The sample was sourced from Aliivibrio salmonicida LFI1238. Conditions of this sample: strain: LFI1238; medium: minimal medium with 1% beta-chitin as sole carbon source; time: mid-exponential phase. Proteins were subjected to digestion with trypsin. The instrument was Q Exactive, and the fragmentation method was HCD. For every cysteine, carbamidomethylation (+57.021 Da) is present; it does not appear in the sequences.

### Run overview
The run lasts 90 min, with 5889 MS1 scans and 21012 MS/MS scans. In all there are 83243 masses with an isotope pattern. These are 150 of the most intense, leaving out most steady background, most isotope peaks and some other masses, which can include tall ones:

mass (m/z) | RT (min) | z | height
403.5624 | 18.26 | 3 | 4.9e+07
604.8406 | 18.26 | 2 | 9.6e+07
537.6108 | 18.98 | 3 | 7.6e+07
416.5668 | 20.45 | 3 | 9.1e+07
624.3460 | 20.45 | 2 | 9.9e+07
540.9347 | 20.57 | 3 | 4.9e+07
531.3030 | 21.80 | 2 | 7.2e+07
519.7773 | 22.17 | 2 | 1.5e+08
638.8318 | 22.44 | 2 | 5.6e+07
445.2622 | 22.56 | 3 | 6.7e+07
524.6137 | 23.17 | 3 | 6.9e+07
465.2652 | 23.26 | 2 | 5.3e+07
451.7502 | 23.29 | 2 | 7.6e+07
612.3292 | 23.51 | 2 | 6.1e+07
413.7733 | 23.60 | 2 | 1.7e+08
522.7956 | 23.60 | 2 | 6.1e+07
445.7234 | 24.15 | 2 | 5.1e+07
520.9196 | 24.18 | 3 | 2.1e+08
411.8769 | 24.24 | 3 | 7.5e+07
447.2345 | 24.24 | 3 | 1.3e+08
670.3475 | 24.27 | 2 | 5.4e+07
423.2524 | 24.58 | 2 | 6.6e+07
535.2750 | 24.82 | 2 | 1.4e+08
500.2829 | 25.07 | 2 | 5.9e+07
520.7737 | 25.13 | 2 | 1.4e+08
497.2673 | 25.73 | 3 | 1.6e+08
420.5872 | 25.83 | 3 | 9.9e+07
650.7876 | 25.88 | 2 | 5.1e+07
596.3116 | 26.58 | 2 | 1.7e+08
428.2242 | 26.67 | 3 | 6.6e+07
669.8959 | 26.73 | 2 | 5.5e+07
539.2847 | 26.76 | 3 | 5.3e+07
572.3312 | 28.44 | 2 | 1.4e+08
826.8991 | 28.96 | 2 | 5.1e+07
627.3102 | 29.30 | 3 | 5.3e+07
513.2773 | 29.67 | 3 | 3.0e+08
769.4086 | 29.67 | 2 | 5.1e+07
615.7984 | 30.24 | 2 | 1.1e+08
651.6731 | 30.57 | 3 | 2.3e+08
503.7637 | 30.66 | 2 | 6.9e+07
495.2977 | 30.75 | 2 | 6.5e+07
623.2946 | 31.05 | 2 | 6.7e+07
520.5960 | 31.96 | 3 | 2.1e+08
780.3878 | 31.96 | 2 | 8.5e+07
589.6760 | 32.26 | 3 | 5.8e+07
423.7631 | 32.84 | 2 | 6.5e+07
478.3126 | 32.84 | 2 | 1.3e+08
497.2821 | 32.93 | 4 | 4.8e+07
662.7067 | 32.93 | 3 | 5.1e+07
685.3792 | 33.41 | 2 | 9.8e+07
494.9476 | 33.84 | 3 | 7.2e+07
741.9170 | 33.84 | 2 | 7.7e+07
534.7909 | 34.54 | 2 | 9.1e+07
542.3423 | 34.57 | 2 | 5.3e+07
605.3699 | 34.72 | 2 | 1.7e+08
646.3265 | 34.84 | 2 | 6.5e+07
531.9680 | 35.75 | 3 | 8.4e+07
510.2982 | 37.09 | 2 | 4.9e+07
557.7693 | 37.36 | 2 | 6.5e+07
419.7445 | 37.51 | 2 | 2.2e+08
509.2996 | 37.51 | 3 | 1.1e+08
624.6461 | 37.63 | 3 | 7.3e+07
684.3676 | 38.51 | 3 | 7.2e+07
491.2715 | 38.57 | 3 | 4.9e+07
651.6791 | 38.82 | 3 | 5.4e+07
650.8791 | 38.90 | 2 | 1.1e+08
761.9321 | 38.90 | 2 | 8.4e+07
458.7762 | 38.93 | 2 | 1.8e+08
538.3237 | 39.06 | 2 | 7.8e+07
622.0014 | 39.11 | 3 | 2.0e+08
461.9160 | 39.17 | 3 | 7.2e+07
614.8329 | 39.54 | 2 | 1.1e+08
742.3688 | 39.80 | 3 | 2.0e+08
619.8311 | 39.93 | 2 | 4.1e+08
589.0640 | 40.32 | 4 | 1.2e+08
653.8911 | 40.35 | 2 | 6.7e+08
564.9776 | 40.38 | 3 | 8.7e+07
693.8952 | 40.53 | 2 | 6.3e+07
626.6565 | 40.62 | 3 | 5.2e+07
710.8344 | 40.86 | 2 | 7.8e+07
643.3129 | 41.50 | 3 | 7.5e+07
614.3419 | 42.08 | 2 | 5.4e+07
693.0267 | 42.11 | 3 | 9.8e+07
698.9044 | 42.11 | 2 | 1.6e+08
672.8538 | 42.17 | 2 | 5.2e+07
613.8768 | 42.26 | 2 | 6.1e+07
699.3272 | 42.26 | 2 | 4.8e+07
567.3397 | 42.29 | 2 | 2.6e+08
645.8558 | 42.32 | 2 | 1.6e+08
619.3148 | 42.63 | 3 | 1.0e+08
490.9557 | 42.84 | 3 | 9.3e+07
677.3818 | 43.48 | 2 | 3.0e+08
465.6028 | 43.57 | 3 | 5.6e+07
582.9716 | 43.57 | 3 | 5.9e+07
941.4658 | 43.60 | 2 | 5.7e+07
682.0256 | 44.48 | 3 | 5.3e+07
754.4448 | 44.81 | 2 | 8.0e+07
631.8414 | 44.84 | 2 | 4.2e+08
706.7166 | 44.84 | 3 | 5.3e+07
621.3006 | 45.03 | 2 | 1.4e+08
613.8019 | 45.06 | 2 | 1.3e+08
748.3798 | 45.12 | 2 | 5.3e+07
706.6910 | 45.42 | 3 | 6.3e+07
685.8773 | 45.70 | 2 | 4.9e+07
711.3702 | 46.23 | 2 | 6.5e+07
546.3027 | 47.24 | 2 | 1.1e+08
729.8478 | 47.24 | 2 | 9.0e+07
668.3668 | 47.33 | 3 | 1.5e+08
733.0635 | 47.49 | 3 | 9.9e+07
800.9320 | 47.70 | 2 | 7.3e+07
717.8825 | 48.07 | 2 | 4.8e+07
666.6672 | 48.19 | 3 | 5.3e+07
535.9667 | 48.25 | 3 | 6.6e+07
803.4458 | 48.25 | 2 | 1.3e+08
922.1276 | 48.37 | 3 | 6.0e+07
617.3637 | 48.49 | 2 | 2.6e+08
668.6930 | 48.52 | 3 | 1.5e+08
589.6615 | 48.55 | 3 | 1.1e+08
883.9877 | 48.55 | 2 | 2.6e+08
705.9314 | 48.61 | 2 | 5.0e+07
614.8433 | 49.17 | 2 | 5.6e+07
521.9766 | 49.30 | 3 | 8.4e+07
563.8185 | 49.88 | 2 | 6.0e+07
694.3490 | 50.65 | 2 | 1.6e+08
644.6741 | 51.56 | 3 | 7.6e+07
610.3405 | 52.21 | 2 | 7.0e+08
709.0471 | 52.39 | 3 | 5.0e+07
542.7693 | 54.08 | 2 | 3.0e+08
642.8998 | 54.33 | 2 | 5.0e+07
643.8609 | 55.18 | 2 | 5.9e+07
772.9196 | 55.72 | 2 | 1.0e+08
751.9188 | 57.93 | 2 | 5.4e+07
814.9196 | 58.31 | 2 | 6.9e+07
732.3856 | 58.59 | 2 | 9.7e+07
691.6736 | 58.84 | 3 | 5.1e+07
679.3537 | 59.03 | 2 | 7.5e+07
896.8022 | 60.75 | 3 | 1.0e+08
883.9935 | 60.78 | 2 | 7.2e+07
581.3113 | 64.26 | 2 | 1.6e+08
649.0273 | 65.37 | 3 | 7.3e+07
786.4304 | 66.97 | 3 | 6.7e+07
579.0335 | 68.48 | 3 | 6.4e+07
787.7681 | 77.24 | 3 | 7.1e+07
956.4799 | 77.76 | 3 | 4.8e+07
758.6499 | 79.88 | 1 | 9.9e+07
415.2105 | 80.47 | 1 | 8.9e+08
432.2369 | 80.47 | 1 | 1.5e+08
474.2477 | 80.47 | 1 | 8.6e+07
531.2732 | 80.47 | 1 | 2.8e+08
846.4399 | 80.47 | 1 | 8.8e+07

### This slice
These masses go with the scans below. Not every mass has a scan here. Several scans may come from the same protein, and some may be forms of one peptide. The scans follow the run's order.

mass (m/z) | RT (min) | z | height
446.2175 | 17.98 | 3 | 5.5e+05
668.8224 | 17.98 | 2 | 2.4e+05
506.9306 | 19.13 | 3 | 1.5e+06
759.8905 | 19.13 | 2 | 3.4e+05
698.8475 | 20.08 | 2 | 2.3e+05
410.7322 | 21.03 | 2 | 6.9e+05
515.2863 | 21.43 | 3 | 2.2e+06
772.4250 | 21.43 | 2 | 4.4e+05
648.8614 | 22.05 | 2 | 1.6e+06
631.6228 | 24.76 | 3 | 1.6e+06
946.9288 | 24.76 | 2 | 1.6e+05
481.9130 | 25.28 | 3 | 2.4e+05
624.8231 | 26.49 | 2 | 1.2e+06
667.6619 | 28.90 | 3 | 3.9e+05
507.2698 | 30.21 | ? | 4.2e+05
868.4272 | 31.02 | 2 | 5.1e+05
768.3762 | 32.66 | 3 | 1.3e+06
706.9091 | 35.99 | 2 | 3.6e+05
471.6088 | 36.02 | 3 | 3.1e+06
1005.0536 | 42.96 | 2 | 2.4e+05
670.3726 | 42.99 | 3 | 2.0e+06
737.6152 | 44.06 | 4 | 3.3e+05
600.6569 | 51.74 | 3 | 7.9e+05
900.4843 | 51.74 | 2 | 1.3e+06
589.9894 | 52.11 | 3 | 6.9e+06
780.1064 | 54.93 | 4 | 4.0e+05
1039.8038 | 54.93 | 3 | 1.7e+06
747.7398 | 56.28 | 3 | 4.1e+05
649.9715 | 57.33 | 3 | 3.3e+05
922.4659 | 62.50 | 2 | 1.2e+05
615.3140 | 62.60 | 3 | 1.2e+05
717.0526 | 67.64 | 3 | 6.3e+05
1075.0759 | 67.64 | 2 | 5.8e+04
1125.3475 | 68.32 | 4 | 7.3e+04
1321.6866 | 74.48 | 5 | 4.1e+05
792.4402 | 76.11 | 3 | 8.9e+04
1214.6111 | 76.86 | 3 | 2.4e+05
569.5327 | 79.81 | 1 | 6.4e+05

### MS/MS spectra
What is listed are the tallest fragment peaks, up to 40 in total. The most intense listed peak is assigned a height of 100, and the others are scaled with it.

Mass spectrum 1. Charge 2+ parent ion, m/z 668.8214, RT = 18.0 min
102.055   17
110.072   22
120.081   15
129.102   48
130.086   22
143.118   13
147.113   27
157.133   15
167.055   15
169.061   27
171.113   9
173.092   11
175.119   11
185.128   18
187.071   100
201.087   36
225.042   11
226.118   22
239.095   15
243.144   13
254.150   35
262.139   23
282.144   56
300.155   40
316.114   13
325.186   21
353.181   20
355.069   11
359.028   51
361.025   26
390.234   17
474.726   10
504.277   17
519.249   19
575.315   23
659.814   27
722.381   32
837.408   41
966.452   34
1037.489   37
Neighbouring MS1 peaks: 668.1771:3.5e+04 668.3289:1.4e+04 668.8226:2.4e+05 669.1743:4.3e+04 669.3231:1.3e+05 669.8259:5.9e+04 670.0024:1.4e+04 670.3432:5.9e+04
Candidates, best first:
* EGLAEDFANKDK, firm
From: Chaperone protein HtpG (htpG, B6EHJ9)
Assignments: 187.071 = b2, 282.144 = b3-H2O, 129.102 = y1-H2O, 837.408 = y7, 300.155 = b3, 1037.489 = y9, 201.087 = int. AE, 966.452 = y8, 722.381 = y6, 169.061 = b2-H2O, 659.814 = parent-H2O^2, 147.113 = y1, 262.139 = y2, 575.315 = y5, 130.086 = y1-NH3, 353.181 = b4-H2O, 519.249 = y9^2, 185.128 = int. LA, 504.277 = y4, 390.234 = y3, 102.055 = a1, 157.133 = int. LA-CO, 120.081 = F immonium, 243.144 = int. NK, 316.114 = int. AED, 143.118 = int. GL-CO, 173.092 = int. AE-CO, 474.726 = y8-H2O^2, 171.113 = int. GL

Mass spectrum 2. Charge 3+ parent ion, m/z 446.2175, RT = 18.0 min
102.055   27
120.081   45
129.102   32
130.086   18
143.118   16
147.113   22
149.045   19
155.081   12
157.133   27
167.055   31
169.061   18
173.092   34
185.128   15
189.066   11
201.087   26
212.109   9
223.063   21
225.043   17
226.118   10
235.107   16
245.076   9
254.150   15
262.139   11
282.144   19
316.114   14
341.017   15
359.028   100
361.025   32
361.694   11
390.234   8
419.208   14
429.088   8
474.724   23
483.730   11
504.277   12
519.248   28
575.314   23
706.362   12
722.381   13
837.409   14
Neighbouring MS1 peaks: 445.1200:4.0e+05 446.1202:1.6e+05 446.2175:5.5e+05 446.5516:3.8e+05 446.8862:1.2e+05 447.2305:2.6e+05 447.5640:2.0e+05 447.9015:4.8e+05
The same neutral mass as scan 1, at another charge and at about the same time. Shared peaks include scan 1's y1, y2, y3, y4, y5, y6, y7 and y9^2.
Candidates, best first:
* EGLAEDFANKDK, firm
From: Chaperone protein HtpG (htpG, B6EHJ9)
Assignments: 120.081 = F immonium, 129.102 = y1-H2O, 519.248 = y9^2, 102.055 = a1, 575.314 = y5, 474.724 = y8-H2O^2, 147.113 = y1, 282.144 = b3-H2O, 169.061 = b2-H2O, 130.086 = y1-NH3, 419.208 = y7^2, 837.409 = y7, 316.114 = int. AED, 722.381 = y6, 504.277 = y4, 483.730 = y8^2, 361.694 = y6^2, 262.139 = y2, 390.234 = y3

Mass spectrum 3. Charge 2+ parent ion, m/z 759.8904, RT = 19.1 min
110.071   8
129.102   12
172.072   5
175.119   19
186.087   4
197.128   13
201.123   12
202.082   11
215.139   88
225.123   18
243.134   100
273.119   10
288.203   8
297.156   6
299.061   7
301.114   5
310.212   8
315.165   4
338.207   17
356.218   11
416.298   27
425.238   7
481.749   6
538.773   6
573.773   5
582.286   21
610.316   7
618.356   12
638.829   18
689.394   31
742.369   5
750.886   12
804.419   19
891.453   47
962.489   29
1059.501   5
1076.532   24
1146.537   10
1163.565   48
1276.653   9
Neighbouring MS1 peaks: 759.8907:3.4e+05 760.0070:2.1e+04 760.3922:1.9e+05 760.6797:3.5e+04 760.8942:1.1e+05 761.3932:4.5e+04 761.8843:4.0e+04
Candidates, best first:
* ELISNASDASDKLR, firm
From: Chaperone protein HtpG (htpG, B6EHJ9)
Assignments: 243.134 = b2, 215.139 = a2, 1163.565 = y11, 891.453 = y8, 689.394 = y6, 962.489 = y9, 416.298 = y3, 1076.532 = y10, 582.286 = y11^2, 175.119 = y1, 804.419 = y7, 225.123 = b2-H2O, 638.829 = y12^2, 338.207 = b3-H2O, 201.123 = int. IS, 750.886 = parent-H2O^2, 618.356 = y5, 202.082 = int. SN, 356.218 = b3, 1146.537 = y11-NH3, 273.119 = int. SNA, 1276.653 = y12, 288.203 = y2, 425.238 = b4-H2O, 610.316 = b6-H2O, 297.156 = int. ISN-H2O, 481.749 = y9^2, 538.773 = y10^2, 573.773 = y11-NH3^2, 1059.501 = y10-NH3, 315.165 = int. ISN, 186.087 = int. NA

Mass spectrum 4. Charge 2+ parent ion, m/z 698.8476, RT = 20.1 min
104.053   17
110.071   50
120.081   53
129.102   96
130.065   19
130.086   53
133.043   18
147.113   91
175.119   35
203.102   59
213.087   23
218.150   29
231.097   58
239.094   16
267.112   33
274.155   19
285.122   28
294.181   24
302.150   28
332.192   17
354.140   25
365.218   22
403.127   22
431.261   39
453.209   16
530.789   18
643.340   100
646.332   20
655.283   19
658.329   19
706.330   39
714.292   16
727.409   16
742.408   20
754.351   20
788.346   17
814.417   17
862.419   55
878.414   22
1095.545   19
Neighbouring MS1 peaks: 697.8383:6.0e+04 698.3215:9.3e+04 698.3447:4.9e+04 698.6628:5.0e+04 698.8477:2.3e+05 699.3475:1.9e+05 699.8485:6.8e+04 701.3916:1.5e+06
Candidates, best first: no reliable match

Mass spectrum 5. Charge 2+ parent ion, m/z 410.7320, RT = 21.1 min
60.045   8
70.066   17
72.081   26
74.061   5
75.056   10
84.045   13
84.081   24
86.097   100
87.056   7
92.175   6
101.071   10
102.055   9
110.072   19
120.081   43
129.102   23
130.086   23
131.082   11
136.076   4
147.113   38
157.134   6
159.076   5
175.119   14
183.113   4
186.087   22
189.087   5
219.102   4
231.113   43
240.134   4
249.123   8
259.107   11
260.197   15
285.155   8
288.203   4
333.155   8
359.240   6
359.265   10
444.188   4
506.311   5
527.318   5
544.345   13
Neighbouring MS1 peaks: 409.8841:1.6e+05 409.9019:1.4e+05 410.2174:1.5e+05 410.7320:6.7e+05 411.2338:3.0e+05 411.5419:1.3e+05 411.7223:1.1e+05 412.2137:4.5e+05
Candidates, best first:
* EFGQVLK, firm
From: Chaperone protein HtpG (htpG, B6EHJ9)
Assignments: 86.097 = L/I immonium, 120.081 = F immonium, 147.113 = y1, 72.081 = V immonium, 84.081 = K-NH3 immonium, 129.102 = y1-H2O, 130.086 = y1-NH3, 186.087 = int. GQ, 260.197 = y2, 84.045 = E-H2O immonium, 544.345 = y5, 259.107 = b2-H2O, 101.071 = Q immonium, 359.265 = y3, 102.055 = a1, 333.155 = int. FGQ, 285.155 = int. GQV, 249.123 = a2, 527.318 = y5-NH3, 444.188 = b4-H2O

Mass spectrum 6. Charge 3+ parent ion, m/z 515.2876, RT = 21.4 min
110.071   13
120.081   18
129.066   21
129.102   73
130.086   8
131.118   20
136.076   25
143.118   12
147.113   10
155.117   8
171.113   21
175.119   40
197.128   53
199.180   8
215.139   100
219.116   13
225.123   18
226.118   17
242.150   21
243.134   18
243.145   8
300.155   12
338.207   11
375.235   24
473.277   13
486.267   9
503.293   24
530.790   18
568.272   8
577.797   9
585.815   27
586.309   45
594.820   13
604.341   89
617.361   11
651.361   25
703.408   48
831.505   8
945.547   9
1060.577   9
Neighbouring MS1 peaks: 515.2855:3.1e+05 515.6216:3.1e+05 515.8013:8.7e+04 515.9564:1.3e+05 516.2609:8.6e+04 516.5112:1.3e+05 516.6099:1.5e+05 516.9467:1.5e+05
Candidates, best first:
* EILQDNKVTQSLR, firm
From: Chaperone protein HtpG (htpG, B6EHJ9)
Assignments: 215.139 = a2, 604.341 = y5, 703.408 = y6, 586.309 = y10-NH3^2, 175.119 = y1, 585.815 = y10-H2O^2, 651.361 = y11^2, 375.235 = y3, 503.293 = y4, 242.150 = int. LQ, 243.134 = b2, 530.790 = y9^2, 225.123 = b2-H2O, 594.820 = y10^2, 473.277 = y8^2, 338.207 = b3-H2O, 1060.577 = y9, 945.547 = y8, 486.267 = y4-NH3, 243.145 = y4-H2O^2, 831.505 = y7

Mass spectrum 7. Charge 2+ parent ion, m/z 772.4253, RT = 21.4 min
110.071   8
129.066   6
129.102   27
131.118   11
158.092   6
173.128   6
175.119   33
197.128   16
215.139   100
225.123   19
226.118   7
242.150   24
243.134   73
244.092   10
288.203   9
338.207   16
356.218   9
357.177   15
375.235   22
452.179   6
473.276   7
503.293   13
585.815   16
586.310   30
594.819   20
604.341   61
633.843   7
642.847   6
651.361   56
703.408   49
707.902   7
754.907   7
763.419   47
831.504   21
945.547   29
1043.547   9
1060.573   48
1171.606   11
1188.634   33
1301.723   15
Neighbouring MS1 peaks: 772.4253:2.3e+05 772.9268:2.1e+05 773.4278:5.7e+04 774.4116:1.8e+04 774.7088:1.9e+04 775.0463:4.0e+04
Same neutral mass as scan 6, at another charge and at about the same time. The peaks in common include that scan's y5, y6, y7, y8, y8^2, y9, y10^2 and y11^2.
Candidates, best first:
* EILQDNKVTQSLR, firm
From: Chaperone protein HtpG (htpG, B6EHJ9)
Assignments: 215.139 = a2, 243.134 = b2, 604.341 = y5, 651.361 = y11^2, 703.408 = y6, 1060.573 = y9, 763.419 = parent-H2O^2, 175.119 = y1, 1188.634 = y10, 586.310 = y10-NH3^2, 945.547 = y8, 242.150 = int. LQ, 375.235 = y3, 831.504 = y7, 594.819 = y10^2, 225.123 = b2-H2O, 585.815 = y10-H2O^2, 338.207 = b3-H2O, 1301.723 = y11, 357.177 = int. LQD, 503.293 = y4, 1171.606 = y10-NH3, 244.092 = int. QD, 356.218 = b3, 288.203 = y2, 1043.547 = y9-NH3, 473.276 = y8^2, 707.902 = y12^2, 642.847 = y11-NH3^2, 158.092 = y1-NH3

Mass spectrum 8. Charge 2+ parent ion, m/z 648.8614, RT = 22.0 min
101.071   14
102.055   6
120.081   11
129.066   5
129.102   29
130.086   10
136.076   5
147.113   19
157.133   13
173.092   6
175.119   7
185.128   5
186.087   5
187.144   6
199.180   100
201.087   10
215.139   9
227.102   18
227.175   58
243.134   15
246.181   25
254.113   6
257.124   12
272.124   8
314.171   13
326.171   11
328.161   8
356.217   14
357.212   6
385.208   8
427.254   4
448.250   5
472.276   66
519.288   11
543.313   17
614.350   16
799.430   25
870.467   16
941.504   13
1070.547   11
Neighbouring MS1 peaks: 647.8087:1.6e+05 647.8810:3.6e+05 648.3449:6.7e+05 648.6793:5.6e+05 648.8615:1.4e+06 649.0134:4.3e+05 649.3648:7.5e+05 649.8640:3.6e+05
Candidates, best first:
* LLEAAGQAAPEVK, firm
From: Chaperone protein HtpG (htpG, B6EHJ9)
Assignments: 199.180 = a2, 472.276 = y4, 227.175 = b2, 129.102 = y1-H2O, 799.430 = y8, 246.181 = y2, 147.113 = y1, 227.102 = int. PE, 543.313 = y5, 870.467 = y9, 614.350 = y6, 243.134 = int. LE, 101.071 = Q immonium, 356.217 = b3, 314.171 = int. LEA, 941.504 = y10, 257.124 = int. AGQ, 326.171 = int. PEV, 1070.547 = y11, 201.087 = int. EA, 130.086 = y1-NH3, 215.139 = int. LE-CO, 385.208 = int. LEAA, 272.124 = int. EAA, 328.161 = int. AAGQ, 173.092 = int. EA-CO, 357.212 = y3-H2O, 102.055 = E immonium, 254.113 = int. EAA-H2O, 186.087 = int. GQ, 129.066 = int. AG, 427.254 = b4

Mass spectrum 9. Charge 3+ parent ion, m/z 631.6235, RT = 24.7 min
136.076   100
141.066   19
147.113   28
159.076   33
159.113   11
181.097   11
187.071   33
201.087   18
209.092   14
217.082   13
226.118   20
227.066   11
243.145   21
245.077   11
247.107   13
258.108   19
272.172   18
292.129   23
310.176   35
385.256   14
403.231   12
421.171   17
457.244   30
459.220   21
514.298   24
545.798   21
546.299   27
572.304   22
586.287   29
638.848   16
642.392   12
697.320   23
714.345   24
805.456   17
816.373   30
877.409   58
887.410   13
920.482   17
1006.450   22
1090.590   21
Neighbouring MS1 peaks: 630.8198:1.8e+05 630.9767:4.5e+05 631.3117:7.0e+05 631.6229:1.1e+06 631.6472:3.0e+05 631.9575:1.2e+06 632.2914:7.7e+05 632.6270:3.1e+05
Candidates, best first:
* NKSEIEDAEYQEFYK, firm
From: Chaperone protein HtpG (htpG, B6EHJ9)
Assignments: 136.076 = Y immonium, 877.409 = y6, 310.176 = y2, 816.373 = b7, 457.244 = y3, 586.287 = y4, 147.113 = y1, 714.345 = y5, 697.320 = y5-NH3, 292.129 = int. YQ, 572.304 = b5, 1006.450 = y7, 243.145 = b2, 459.220 = b4, 226.118 = b2-NH3, 258.108 = int. QE, 201.087 = int. AE, 421.171 = int. EYQ, 217.082 = int. SE, 887.410 = b8, 245.077 = int. ED, 227.066 = int. ED-H2O
Apparently also in the isolation window: GEGNQESVGLDYKELPR, charge 3, m/z 630.98; its peaks: 187.071 = b2, 272.172 = y2, 385.256 = y3, 514.298 = y4, 642.392 = y5, 805.456 = y6, 920.482 = y7, 1090.590 = y9

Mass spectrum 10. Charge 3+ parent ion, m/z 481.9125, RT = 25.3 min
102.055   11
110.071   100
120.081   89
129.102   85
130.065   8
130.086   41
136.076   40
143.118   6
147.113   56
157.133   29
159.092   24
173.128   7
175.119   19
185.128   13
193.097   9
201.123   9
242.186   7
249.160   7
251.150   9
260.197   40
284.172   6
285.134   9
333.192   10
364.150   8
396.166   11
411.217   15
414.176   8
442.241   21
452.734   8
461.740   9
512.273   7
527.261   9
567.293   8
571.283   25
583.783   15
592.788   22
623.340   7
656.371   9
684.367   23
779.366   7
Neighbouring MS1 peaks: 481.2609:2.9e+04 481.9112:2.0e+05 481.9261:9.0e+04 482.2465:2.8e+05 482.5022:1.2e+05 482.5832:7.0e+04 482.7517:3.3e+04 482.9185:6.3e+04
Candidates, best first:
* KDNDKYLSFWK, good
From: Chaperone protein HtpG (htpG, B6EHJ9)
Assignments: 120.081 = F immonium, 129.102 = y1-H2O, 147.113 = y1, 130.086 = y1-NH3, 136.076 = Y immonium, 159.092 = W immonium, 333.192 = y2, 567.293 = y4

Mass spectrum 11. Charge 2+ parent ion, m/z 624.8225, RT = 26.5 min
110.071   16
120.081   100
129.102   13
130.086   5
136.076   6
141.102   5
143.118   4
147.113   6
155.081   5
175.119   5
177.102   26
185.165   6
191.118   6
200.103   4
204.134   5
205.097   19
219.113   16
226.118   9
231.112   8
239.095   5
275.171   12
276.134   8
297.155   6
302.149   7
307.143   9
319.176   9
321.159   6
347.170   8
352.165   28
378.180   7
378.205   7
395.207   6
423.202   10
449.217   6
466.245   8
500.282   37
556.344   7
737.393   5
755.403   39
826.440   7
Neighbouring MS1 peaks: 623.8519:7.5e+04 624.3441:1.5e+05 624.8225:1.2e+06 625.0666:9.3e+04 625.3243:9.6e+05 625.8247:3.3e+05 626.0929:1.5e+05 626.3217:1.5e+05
Candidates, best first:
* GFINCTPIQAK, good
From: ATP-dependent RNA helicase RhlB (rhlB, B6EPA4)
Assignments: 120.081 = F immonium, 177.102 = a2, 205.097 = b2, 129.102 = y1-H2O, 466.245 = y8^2, 556.344 = y5, 147.113 = y1, 130.086 = y1-NH3

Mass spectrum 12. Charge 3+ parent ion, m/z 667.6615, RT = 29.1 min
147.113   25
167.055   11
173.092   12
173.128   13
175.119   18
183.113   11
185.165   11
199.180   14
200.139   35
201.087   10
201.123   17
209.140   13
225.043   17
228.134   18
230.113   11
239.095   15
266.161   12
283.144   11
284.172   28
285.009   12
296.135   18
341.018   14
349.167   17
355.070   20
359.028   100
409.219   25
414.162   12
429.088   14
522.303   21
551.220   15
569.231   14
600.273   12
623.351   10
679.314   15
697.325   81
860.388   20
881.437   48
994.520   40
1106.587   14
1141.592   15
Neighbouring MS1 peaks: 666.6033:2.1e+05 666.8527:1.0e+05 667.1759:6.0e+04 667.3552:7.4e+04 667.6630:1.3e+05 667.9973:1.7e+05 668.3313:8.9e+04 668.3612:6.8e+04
Candidates, best first:
* TGHLITEELFYPSNDHK, firm
From: ATP-dependent RNA helicase RhlB (rhlB, B6EPA4)
Assignments: 697.325 = y6, 881.437 = b8, 994.520 = b9, 284.172 = y2, 147.113 = y1, 409.219 = b4, 522.303 = b5, 860.388 = y7, 296.135 = b3, 349.167 = y6^2, 679.314 = y6-H2O, 1141.592 = b10, 551.220 = int. PSNDH, 414.162 = int. PSND, 266.161 = y2-H2O, 600.273 = y5, 623.351 = b6

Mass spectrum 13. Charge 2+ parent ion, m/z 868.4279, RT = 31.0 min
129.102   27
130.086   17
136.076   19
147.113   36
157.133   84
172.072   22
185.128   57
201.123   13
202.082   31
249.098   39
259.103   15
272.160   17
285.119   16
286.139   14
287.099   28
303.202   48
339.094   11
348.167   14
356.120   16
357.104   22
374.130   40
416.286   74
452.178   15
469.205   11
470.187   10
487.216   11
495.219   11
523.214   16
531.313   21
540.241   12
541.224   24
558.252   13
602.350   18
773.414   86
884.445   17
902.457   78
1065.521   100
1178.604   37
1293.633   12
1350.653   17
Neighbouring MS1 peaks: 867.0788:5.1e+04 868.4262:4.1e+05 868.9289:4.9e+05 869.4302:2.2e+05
Candidates, best first:
* ALSNGDLYEGNADLGVK, firm
From: Chaperone protein HtpG (htpG, B6EHJ9)
Assignments: 1065.521 = y10, 773.414 = y8, 157.133 = a2, 902.457 = y9, 416.286 = y4, 185.128 = b2, 303.202 = y3, 374.130 = int. SNGD, 1178.604 = y11, 147.113 = y1, 202.082 = int. SN, 287.099 = int. NGD, 129.102 = y1-H2O, 541.224 = b6-NH3, 172.072 = int. NG, 531.313 = y5, 136.076 = Y immonium, 602.350 = y6, 130.086 = y1-NH3, 1350.653 = y13, 884.445 = y9-H2O, 272.160 = b3, 259.103 = int. SNG, 286.139 = int. GDL, 558.252 = b6, 201.123 = int. LS, 1293.633 = y12, 540.241 = b6-H2O

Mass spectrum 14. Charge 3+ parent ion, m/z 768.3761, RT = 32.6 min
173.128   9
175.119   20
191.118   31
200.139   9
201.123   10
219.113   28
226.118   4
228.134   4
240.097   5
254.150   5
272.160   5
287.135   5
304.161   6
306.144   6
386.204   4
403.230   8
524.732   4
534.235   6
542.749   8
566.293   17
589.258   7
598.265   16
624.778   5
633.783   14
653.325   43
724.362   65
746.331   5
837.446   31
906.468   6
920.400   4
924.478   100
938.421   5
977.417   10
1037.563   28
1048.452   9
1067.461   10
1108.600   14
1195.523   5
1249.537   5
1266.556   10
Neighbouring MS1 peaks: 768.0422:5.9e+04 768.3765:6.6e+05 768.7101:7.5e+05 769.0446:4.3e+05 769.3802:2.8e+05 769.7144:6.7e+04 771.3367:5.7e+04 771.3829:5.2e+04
Candidates, best first:
* FASTNKDSSEQAISLASYVER, firm
From: Chaperone protein HtpG (htpG, B6EHJ9)
Assignments: 924.478 = y8, 724.362 = y6, 653.325 = y5, 837.446 = y7, 191.118 = a2, 1037.563 = y9, 219.113 = b2, 175.119 = y1, 566.293 = y4, 598.265 = b11^2, 633.783 = b12^2, 1108.600 = y10, 1067.461 = b10, 201.123 = int. IS, 1266.556 = b12, 173.128 = int. IS-CO, 403.230 = y3, 589.258 = b11-H2O^2, 906.468 = y8-H2O, 306.144 = b3, 304.161 = y2, 534.235 = b10^2, 272.160 = int. AIS, 624.778 = b12-H2O^2, 938.421 = b9, 1195.523 = b11, 254.150 = int. AIS-H2O, 1249.537 = b12-NH3, 287.135 = y2-NH3, 386.204 = y3-NH3

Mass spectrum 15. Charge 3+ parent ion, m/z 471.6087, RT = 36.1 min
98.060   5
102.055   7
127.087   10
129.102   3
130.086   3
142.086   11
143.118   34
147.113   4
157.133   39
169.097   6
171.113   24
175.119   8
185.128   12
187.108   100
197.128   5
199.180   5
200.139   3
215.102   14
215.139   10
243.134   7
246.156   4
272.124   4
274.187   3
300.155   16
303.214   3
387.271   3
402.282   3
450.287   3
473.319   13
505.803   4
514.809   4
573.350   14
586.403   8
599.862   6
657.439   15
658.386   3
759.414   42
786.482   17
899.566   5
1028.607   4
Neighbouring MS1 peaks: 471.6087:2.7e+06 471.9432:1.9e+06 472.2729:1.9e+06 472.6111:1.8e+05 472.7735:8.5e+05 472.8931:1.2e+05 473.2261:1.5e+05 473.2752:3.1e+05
Candidates, best first:
* DVGIEIEAIAVRK, firm
From: Endoribonuclease L-PSP (VSAL_I0517, B6EMC1)
Assignments: 187.108 = a2, 157.133 = int. AI-CO, 143.118 = int. GI-CO, 171.113 = int. GI, 786.482 = y7, 300.155 = int. GIE, 657.439 = y6, 215.102 = b2, 473.319 = y4, 185.128 = int. AI, 215.139 = int. IE-CO, 586.403 = y5, 102.055 = E immonium, 243.134 = int. IE, 599.862 = y11^2, 899.566 = y8, 1028.607 = y9, 505.803 = y9-H2O^2, 514.809 = y9^2, 147.113 = y1, 272.124 = b3, 130.086 = y1-NH3, 450.287 = y8^2, 402.282 = y3, 303.214 = y2, 129.102 = y1-H2O

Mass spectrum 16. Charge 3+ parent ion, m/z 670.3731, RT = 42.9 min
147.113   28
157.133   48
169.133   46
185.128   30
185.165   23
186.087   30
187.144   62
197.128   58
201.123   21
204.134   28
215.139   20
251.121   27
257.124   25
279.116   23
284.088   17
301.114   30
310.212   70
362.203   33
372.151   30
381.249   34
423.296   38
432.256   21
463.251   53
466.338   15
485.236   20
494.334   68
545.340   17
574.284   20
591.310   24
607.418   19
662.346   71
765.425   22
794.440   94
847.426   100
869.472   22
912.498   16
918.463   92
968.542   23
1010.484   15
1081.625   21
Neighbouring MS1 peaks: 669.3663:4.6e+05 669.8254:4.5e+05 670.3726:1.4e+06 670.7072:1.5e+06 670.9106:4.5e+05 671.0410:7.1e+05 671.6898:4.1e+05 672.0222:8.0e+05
Candidates, best first:
* ALPVLLAGQDIAGQAQTGTGK, firm
From: ATP-dependent RNA helicase RhlB (rhlB, B6EPA4)
Assignments: 847.426 = y9, 918.463 = y10, 662.346 = y7, 310.212 = int. LPV, 494.334 = b5, 197.128 = int. PV, 463.251 = y5, 157.133 = a2, 169.133 = int. PV-CO, 423.296 = int. LPVL, 381.249 = b4, 362.203 = y4, 372.151 = int. AGQD, 301.114 = int. GQD, 186.087 = int. GQ, 185.128 = b2, 147.113 = y1, 204.134 = y2, 257.124 = int. AGQ, 591.310 = y6, 574.284 = y6-NH3, 607.418 = b6, 466.338 = a5
Apparently also in the isolation window: VKADIPLSEM[Oxidation]FGYIGSLR, charge 3, m/z 671.36; its peaks: 432.256 = y4, 545.340 = y5, 765.425 = y7, 912.498 = y8

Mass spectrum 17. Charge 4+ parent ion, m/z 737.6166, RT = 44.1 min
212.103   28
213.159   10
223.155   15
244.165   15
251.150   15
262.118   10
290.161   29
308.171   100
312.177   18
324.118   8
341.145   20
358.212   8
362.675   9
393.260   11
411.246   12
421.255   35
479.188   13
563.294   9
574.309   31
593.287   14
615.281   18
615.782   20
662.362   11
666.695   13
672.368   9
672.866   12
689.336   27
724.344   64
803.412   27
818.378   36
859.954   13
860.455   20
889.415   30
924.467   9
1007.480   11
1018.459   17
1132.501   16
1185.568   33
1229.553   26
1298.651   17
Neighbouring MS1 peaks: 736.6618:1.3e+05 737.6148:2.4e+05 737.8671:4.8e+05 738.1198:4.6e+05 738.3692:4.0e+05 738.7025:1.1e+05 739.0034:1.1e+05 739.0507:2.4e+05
Candidates, best first:
* GLHIPQVTHVFNFDLPNEAEDYVHR, firm
From: ATP-dependent RNA helicase RhlB (rhlB, B6EPA4)
Assignments: 308.171 = b3, 818.378 = y6, 421.255 = b4, 574.309 = y4, 889.415 = y7, 290.161 = b3-H2O, 212.103 = int. PN, 803.412 = b14^2, 689.336 = y5, 1229.553 = y10, 860.455 = b15^2 iso1, 341.145 = int. PNE, 615.782 = y10^2 iso1, 615.281 = y10^2, 312.177 = y2, 1018.459 = y8, 1132.501 = y9, 223.155 = int. LH-CO, 251.150 = int. LH, 859.954 = b15^2, 411.246 = y3, 672.866 = b12^2 iso1, 662.362 = int. PQVTHV, 393.260 = a4, 262.118 = int. FN, 672.368 = b12^2, 563.294 = int. PQVTH

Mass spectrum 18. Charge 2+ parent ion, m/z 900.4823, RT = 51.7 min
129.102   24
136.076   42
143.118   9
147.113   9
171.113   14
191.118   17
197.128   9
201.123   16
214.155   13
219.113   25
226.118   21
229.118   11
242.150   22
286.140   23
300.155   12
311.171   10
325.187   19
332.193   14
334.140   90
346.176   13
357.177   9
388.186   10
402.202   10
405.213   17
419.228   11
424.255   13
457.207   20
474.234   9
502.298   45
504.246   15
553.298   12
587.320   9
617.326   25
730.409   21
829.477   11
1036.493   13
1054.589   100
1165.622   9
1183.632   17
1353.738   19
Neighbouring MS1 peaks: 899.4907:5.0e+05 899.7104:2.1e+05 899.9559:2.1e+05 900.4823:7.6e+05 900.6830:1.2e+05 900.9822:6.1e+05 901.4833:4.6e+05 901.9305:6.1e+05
Candidates, best first:
* FADLGLEPQVLDGLNAK, firm
From: ATP-dependent RNA helicase RhlB (rhlB, B6EPA4)
Assignments: 1054.589 = y10, 334.140 = b3, 502.298 = y5, 617.326 = b6, 219.113 = b2, 129.102 = y1-H2O, 286.140 = int. DLG, 730.409 = y7, 226.118 = int. PQ, 1353.738 = y13, 325.187 = int. PQV, 1183.632 = b11, 191.118 = a2, 201.123 = y2-NH3, 504.246 = b5, 332.193 = y3, 171.113 = int. LG, 300.155 = int. ADL, 553.298 = int. PQVLD, 829.477 = y8, 229.118 = int. DL, 1165.622 = b11-H2O, 357.177 = int. ADLG, 143.118 = int. LG-CO, 147.113 = y1

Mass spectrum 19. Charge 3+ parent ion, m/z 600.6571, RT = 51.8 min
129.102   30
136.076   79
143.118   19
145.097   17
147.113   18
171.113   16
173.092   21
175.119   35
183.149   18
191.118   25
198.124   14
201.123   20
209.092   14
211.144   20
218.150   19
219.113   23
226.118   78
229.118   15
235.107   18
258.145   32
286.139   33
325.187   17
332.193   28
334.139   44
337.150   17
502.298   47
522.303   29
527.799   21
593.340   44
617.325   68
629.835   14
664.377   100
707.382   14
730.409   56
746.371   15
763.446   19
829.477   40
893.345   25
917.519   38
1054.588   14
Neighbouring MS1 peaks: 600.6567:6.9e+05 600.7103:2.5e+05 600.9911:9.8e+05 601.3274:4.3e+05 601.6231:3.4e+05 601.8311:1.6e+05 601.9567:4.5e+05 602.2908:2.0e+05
Same neutral mass as scan 18, in a different charge state and at about the same time. The peaks in common include that scan's b3, b6, y1, y3, y5, y7, y8 and y10.
Candidates, best first:
* FADLGLEPQVLDGLNAK, firm
From: ATP-dependent RNA helicase RhlB (rhlB, B6EPA4)
Assignments: 617.325 = b6, 730.409 = y7, 502.298 = y5, 334.139 = b3, 829.477 = y8, 286.139 = int. DLG, 129.102 = y1-H2O, 332.193 = y3, 191.118 = a2, 219.113 = b2, 527.799 = y10^2, 201.123 = y2-NH3, 218.150 = y2, 147.113 = y1, 325.187 = int. PQV, 746.371 = b7, 1054.588 = y10
Apparently also in the isolation window: FGCEQGVDFVAASFIR, charge 3, m/z 601.62; its peaks: 175.119 = y1, 522.303 = y4, 593.340 = y5, 664.377 = y6, 763.446 = y7, 893.345 = b8

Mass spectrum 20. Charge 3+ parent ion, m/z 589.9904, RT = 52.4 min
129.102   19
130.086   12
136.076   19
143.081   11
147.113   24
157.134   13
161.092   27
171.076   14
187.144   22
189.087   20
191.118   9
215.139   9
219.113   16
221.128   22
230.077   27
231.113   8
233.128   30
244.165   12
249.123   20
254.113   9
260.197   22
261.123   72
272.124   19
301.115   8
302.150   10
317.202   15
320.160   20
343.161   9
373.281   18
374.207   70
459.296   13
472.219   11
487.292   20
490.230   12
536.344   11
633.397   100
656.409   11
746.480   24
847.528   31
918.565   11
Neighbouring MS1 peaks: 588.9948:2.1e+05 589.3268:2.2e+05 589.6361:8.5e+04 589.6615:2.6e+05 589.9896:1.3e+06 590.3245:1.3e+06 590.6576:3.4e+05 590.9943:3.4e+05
Candidates, best first: none found

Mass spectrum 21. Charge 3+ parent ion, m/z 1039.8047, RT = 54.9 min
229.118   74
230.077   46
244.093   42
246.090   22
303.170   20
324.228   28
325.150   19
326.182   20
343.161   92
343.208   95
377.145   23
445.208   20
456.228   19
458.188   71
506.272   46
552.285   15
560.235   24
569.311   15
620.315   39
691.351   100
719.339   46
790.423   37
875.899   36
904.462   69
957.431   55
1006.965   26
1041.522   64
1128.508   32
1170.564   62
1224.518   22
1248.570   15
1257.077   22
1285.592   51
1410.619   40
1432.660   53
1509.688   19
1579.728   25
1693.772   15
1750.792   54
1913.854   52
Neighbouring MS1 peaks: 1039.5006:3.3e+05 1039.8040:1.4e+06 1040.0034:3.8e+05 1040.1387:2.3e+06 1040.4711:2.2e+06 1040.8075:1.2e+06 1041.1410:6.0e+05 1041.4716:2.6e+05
Candidates, best first:
* DLNDFGTVNEVYGNFFDEHNVANYPAR, firm
From: Endoribonuclease L-PSP (VSAL_I0517, B6EMC1)
Assignments: 691.351 = y6, 343.208 = y3, 343.161 = b3, 229.118 = b2, 458.188 = b4, 904.462 = y8, 1041.522 = y9, 1170.564 = y10, 957.431 = y16^2, 1750.792 = y15, 1432.660 = y12, 1913.854 = y16, 1285.592 = y11, 506.272 = y4, 230.077 = int. ND, 244.093 = int. NE, 620.315 = y5, 790.423 = y7, 875.899 = y15^2, 1128.508 = y19^2, 1006.965 = y17^2, 1579.728 = y13, 377.145 = int. NDF, 1257.077 = y22^2, 326.182 = y3-NH3, 325.150 = b3-H2O, 1693.772 = y14, 1248.570 = y22-NH3^2
Apparently also in the isolation window: MNPLLVSVEDNFPMTDAGK, charge 2, m/z 1039.50; its peaks: 246.090 = b2, 456.228 = b4, 569.311 = b5, 719.339 = y7, 1224.518 = y11, 1410.619 = y13, 1509.688 = y14

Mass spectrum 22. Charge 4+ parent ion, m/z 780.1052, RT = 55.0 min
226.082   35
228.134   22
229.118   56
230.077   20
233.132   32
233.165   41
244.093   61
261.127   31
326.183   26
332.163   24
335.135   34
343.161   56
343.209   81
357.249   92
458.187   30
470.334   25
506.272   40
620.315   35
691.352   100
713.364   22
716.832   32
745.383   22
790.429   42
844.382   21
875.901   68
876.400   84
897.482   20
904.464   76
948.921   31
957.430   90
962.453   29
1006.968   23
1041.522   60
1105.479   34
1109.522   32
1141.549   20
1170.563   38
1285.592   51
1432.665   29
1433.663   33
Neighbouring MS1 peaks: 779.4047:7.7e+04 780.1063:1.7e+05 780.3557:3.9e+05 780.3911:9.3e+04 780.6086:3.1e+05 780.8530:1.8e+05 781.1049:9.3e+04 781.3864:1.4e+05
The same neutral mass as scan 21, in a different charge state and at about the same time. The peaks in common include that scan's y8, y9, y10, y11, y12, y15^2, y16^2 and y17^2.
Candidates, best first:
* DLNDFGTVNEVYGNFFDEHNVANYPAR, firm
From: Endoribonuclease L-PSP (VSAL_I0517, B6EMC1)
Assignments: 691.352 = y6, 957.430 = y16^2, 876.400 = y15^2 iso1, 343.209 = y3, 904.464 = y8, 875.901 = y15^2, 244.093 = int. NE, 1041.522 = y9, 343.161 = b3, 229.118 = b2, 1285.592 = y11, 506.272 = y4, 1170.563 = y10, 620.315 = y5, 226.082 = int. NE-H2O, 335.135 = int. YGN, 1105.479 = b10, 1433.663 = y12 iso1, 716.832 = y12^2, 948.921 = y16-NH3^2, 458.187 = b4, 1432.665 = y12, 326.183 = y3-NH3, 332.163 = int. YPA, 1006.968 = y17^2, 228.134 = int. LN, 844.382 = b8-H2O, 230.077 = int. ND

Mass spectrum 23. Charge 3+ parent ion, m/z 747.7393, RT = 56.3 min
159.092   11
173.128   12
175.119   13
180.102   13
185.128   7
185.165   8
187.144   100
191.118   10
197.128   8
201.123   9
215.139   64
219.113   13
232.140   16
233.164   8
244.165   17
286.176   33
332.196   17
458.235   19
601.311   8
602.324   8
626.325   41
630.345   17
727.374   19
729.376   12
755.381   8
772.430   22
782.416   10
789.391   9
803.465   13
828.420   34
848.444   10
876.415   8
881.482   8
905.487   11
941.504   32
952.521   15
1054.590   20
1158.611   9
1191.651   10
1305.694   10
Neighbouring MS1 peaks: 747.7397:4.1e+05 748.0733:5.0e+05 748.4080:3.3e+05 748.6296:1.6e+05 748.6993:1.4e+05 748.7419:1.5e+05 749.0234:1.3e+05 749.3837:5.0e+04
Candidates, best first:
* TLAFLAATFNHLLTTPAPEGR, firm
From: ATP-dependent RNA helicase RhlB (rhlB, B6EPA4)
Assignments: 187.144 = a2, 215.139 = b2, 626.325 = y6, 828.420 = y8, 286.176 = b3, 941.504 = y9, 1054.590 = y10, 458.235 = y4, 727.374 = y7, 332.196 = int. LAF, 232.140 = y2, 175.119 = y1, 219.113 = int. AF, 848.444 = y16^2, 1305.694 = y12, 1191.651 = y11, 191.118 = int. AF-CO, 197.128 = b2-H2O, 185.128 = int. LA

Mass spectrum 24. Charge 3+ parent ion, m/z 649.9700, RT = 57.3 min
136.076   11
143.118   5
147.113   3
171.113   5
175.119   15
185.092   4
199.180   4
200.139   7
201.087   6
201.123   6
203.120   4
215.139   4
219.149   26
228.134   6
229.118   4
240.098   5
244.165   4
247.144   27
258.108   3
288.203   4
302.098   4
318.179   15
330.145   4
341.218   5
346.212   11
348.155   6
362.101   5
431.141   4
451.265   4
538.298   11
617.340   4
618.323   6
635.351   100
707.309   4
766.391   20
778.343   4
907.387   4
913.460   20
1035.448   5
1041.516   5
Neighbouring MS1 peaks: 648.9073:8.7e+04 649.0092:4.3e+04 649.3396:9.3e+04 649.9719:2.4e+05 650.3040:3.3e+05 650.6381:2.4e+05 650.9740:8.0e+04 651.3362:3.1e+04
Candidates, best first:
* VFVMDDAEQFMPSYLR, firm
From: Chaperone protein HtpG (htpG, B6EHJ9)
Assignments: 635.351 = y5, 247.144 = b2, 219.149 = a2, 766.391 = y6, 913.460 = y7, 175.119 = y1, 318.179 = y5^2, 136.076 = Y immonium, 346.212 = b3, 538.298 = y4, 348.155 = int. PSY, 201.087 = int. AE, 618.323 = y5-NH3, 362.101 = int. MDD, 1041.516 = y8, 1035.448 = b9, 240.098 = int. EQ-H2O, 707.309 = b6, 330.145 = int. PSY-H2O, 288.203 = y2, 778.343 = b7, 185.092 = int. PS, 617.340 = y5-H2O, 302.098 = int. DDA, 451.265 = y3, 907.387 = b8, 431.141 = int. DDAE, 258.108 = int. EQ

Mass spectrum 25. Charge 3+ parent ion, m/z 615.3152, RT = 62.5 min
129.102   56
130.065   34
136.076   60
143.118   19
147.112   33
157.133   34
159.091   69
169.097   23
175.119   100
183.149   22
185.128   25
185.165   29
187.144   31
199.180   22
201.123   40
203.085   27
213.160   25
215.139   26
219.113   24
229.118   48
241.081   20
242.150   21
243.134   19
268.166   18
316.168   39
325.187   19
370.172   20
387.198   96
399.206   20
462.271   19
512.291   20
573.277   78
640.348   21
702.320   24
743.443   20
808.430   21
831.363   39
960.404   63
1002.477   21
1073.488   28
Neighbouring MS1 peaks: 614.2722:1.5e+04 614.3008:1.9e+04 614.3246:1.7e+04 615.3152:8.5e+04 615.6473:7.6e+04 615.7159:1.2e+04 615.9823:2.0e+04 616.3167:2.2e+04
Candidates, best first:
* MALLQTLIEEEWPDR, firm
From: ATP-dependent RNA helicase RhlB (rhlB, B6EPA4)
Assignments: 175.119 = y1, 387.198 = y3, 573.277 = y4, 159.091 = W immonium, 960.404 = y7, 316.168 = b3, 831.363 = y6, 157.133 = int. AL-CO, 187.144 = int. TL-CO, 1073.488 = y8, 203.085 = b2, 215.139 = int. TL, 185.128 = int. AL, 702.320 = y5, 640.348 = b6-H2O, 242.150 = int. LQ, 370.172 = y3-NH3, 243.134 = int. IE

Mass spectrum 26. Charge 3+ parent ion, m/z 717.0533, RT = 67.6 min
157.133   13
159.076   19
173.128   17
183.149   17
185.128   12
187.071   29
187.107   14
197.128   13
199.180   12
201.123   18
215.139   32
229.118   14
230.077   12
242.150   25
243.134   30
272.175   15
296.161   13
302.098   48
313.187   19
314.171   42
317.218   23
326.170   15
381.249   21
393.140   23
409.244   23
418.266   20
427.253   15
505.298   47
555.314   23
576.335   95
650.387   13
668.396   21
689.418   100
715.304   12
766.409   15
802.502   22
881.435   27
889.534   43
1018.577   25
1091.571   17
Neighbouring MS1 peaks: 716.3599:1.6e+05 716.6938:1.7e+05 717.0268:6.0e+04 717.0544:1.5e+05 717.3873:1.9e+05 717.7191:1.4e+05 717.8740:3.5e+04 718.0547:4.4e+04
Candidates, best first:
* ELAIQIYNDAESLIASTGLK, firm
From: ATP-dependent RNA helicase RhlB (rhlB, B6EPA4)
Assignments: 689.418 = y7, 576.335 = y6, 505.298 = y5, 889.534 = y9, 314.171 = b3, 215.139 = a2, 243.134 = b2, 242.150 = int. IQ, 1018.577 = y10, 555.314 = b5, 393.140 = int. YND, 409.244 = b4-H2O, 317.218 = y3, 802.502 = y8, 668.396 = b6, 418.266 = y4, 159.076 = int. AS, 313.187 = int. AIQ, 201.123 = y4-NH3^2, 427.253 = b4, 296.161 = b3-H2O, 157.133 = int. LA-CO, 650.387 = b6-H2O, 230.077 = int. ND, 185.128 = int. LA
Apparently also in the isolation window: DADVQWIIDPLDGTTNFVK, charge 3, m/z 716.36; its peaks: 187.071 = b2, 302.098 = b3, 715.304 = b6, 766.409 = y7, 881.435 = y8, 1091.571 = y10

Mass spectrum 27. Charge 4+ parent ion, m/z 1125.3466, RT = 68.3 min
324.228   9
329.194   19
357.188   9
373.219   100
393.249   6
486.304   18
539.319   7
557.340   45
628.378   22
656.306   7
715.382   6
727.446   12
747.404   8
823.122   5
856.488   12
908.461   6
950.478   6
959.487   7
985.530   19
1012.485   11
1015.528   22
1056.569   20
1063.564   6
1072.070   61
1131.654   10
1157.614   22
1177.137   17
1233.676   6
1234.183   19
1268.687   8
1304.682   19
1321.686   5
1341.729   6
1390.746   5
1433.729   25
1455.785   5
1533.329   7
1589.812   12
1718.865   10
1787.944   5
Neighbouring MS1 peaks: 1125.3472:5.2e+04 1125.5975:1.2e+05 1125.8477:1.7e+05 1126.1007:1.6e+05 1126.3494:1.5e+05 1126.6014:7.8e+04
Candidates, best first: no confident match

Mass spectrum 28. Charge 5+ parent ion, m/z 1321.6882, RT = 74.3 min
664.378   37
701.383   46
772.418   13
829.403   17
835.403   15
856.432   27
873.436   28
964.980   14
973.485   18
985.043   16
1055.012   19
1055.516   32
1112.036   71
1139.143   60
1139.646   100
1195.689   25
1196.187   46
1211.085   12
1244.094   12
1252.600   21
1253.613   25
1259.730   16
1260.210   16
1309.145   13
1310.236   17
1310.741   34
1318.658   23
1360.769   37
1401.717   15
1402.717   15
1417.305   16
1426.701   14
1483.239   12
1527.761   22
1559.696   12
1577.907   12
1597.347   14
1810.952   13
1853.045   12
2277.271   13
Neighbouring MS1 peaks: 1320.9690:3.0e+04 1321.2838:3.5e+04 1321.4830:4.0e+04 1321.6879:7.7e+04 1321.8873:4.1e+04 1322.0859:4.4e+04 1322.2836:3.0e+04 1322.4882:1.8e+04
Candidates, best first: unidentified

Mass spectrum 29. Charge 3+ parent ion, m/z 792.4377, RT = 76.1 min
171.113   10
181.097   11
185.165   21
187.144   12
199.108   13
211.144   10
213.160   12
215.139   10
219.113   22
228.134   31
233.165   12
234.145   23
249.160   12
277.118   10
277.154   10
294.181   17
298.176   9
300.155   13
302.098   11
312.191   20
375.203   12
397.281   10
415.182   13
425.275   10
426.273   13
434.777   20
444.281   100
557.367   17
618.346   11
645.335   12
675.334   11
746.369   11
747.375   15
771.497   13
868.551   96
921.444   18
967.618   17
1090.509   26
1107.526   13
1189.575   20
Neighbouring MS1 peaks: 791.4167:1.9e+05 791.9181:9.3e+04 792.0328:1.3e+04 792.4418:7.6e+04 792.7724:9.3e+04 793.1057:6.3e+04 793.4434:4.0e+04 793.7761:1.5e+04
Candidates, best first: unknown

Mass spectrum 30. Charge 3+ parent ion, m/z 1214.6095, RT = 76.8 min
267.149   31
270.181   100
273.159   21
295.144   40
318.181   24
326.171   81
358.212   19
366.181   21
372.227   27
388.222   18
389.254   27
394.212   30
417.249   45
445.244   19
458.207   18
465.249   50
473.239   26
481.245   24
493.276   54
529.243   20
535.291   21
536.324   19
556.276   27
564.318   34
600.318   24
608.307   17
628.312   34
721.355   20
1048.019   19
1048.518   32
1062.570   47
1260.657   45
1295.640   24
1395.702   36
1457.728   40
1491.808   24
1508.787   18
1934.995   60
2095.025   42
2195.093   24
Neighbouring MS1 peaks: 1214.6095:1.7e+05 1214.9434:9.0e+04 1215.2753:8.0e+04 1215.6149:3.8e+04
Candidates, best first: no confident match
Part of the spectrum fits: AVVFFYPLDFTFVCPSELIAFDNRLADFQAK, charge 3, m/z 1214.28; its peaks: 270.181 = b3, 417.249 = b4, 493.276 = y4, 564.318 = b5, 608.307 = y5, 1062.570 = y9, 1395.702 = y12, 1508.787 = y13, 1934.995 = y17, 2095.025 = y18

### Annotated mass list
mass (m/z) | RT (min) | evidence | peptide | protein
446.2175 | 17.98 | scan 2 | EGLAEDFANKDK | htpG
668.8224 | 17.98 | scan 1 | EGLAEDFANKDK | htpG
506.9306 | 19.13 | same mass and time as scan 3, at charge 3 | ELISNASDASDKLR | htpG
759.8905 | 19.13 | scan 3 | ELISNASDASDKLR | htpG
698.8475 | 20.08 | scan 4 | not assigned | -
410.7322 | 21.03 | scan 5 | EFGQVLK | htpG
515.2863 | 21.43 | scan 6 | EILQDNKVTQSLR | htpG
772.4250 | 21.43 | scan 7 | EILQDNKVTQSLR | htpG
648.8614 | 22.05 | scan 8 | LLEAAGQAAPEVK | htpG
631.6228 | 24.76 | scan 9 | NKSEIEDAEYQEFYK | htpG
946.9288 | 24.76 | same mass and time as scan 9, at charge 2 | NKSEIEDAEYQEFYK | htpG
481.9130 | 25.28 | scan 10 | KDNDKYLSFWK | htpG
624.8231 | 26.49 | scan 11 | GFINCTPIQAK | rhlB
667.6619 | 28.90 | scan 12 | TGHLITEELFYPSNDHK | rhlB
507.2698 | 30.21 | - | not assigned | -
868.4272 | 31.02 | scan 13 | ALSNGDLYEGNADLGVK | htpG
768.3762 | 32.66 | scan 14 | FASTNKDSSEQAISLASYVER | htpG
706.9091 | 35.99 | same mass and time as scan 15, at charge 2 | DVGIEIEAIAVRK | Endoribonuclease L-PSP (B6EMC1)
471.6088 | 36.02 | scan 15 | DVGIEIEAIAVRK | Endoribonuclease L-PSP (B6EMC1)
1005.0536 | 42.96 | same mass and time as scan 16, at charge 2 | ALPVLLAGQDIAGQAQTGTGK | rhlB
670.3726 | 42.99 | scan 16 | ALPVLLAGQDIAGQAQTGTGK | rhlB
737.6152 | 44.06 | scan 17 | GLHIPQVTHVFNFDLPNEAEDYVHR | rhlB
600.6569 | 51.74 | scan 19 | FADLGLEPQVLDGLNAK | rhlB
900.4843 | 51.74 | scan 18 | FADLGLEPQVLDGLNAK | rhlB
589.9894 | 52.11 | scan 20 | not assigned | -
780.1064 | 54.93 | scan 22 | DLNDFGTVNEVYGNFFDEHNVANYPAR | Endoribonuclease L-PSP (B6EMC1)
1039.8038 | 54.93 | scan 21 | DLNDFGTVNEVYGNFFDEHNVANYPAR | Endoribonuclease L-PSP (B6EMC1)
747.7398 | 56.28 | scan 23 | TLAFLAATFNHLLTTPAPEGR | rhlB
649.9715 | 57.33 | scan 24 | VFVMDDAEQFMPSYLR | htpG
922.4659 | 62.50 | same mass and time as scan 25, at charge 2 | MALLQTLIEEEWPDR | rhlB
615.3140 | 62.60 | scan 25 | MALLQTLIEEEWPDR | rhlB
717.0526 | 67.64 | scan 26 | ELAIQIYNDAESLIASTGLK | rhlB
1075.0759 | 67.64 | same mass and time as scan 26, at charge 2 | ELAIQIYNDAESLIASTGLK | rhlB
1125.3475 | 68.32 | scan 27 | not assigned | -
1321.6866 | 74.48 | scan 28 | not assigned | -
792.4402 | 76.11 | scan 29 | not assigned | -
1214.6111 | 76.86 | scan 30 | not assigned | -
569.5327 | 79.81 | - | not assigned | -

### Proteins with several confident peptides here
- Scans 1, 2, 3, 5, 6, 7, 8, 9, 10, 13, 14 and 24: 10 peptides of Chaperone protein HtpG (htpG, B6EHJ9). These scans cover residues 39-52, 55-71, 244-258, 311-326, 344-356, 373-402, 409-429 and 561-573 of its 632 residues.
- Scans 11, 12, 16, 17, 18, 19, 23, 25 and 26: 8 peptides of ATP-dependent RNA helicase RhlB (rhlB, B6EPA4). These scans cover residues 11-80, 95-114, 227-258 and 319-343 of its 434 residues.
- Scans 15, 21 and 22: 2 peptides of Endoribonuclease L-PSP (VSAL_I0517, B6EMC1). These scans cover residues 80-106 and 117-129 of its 129 residues.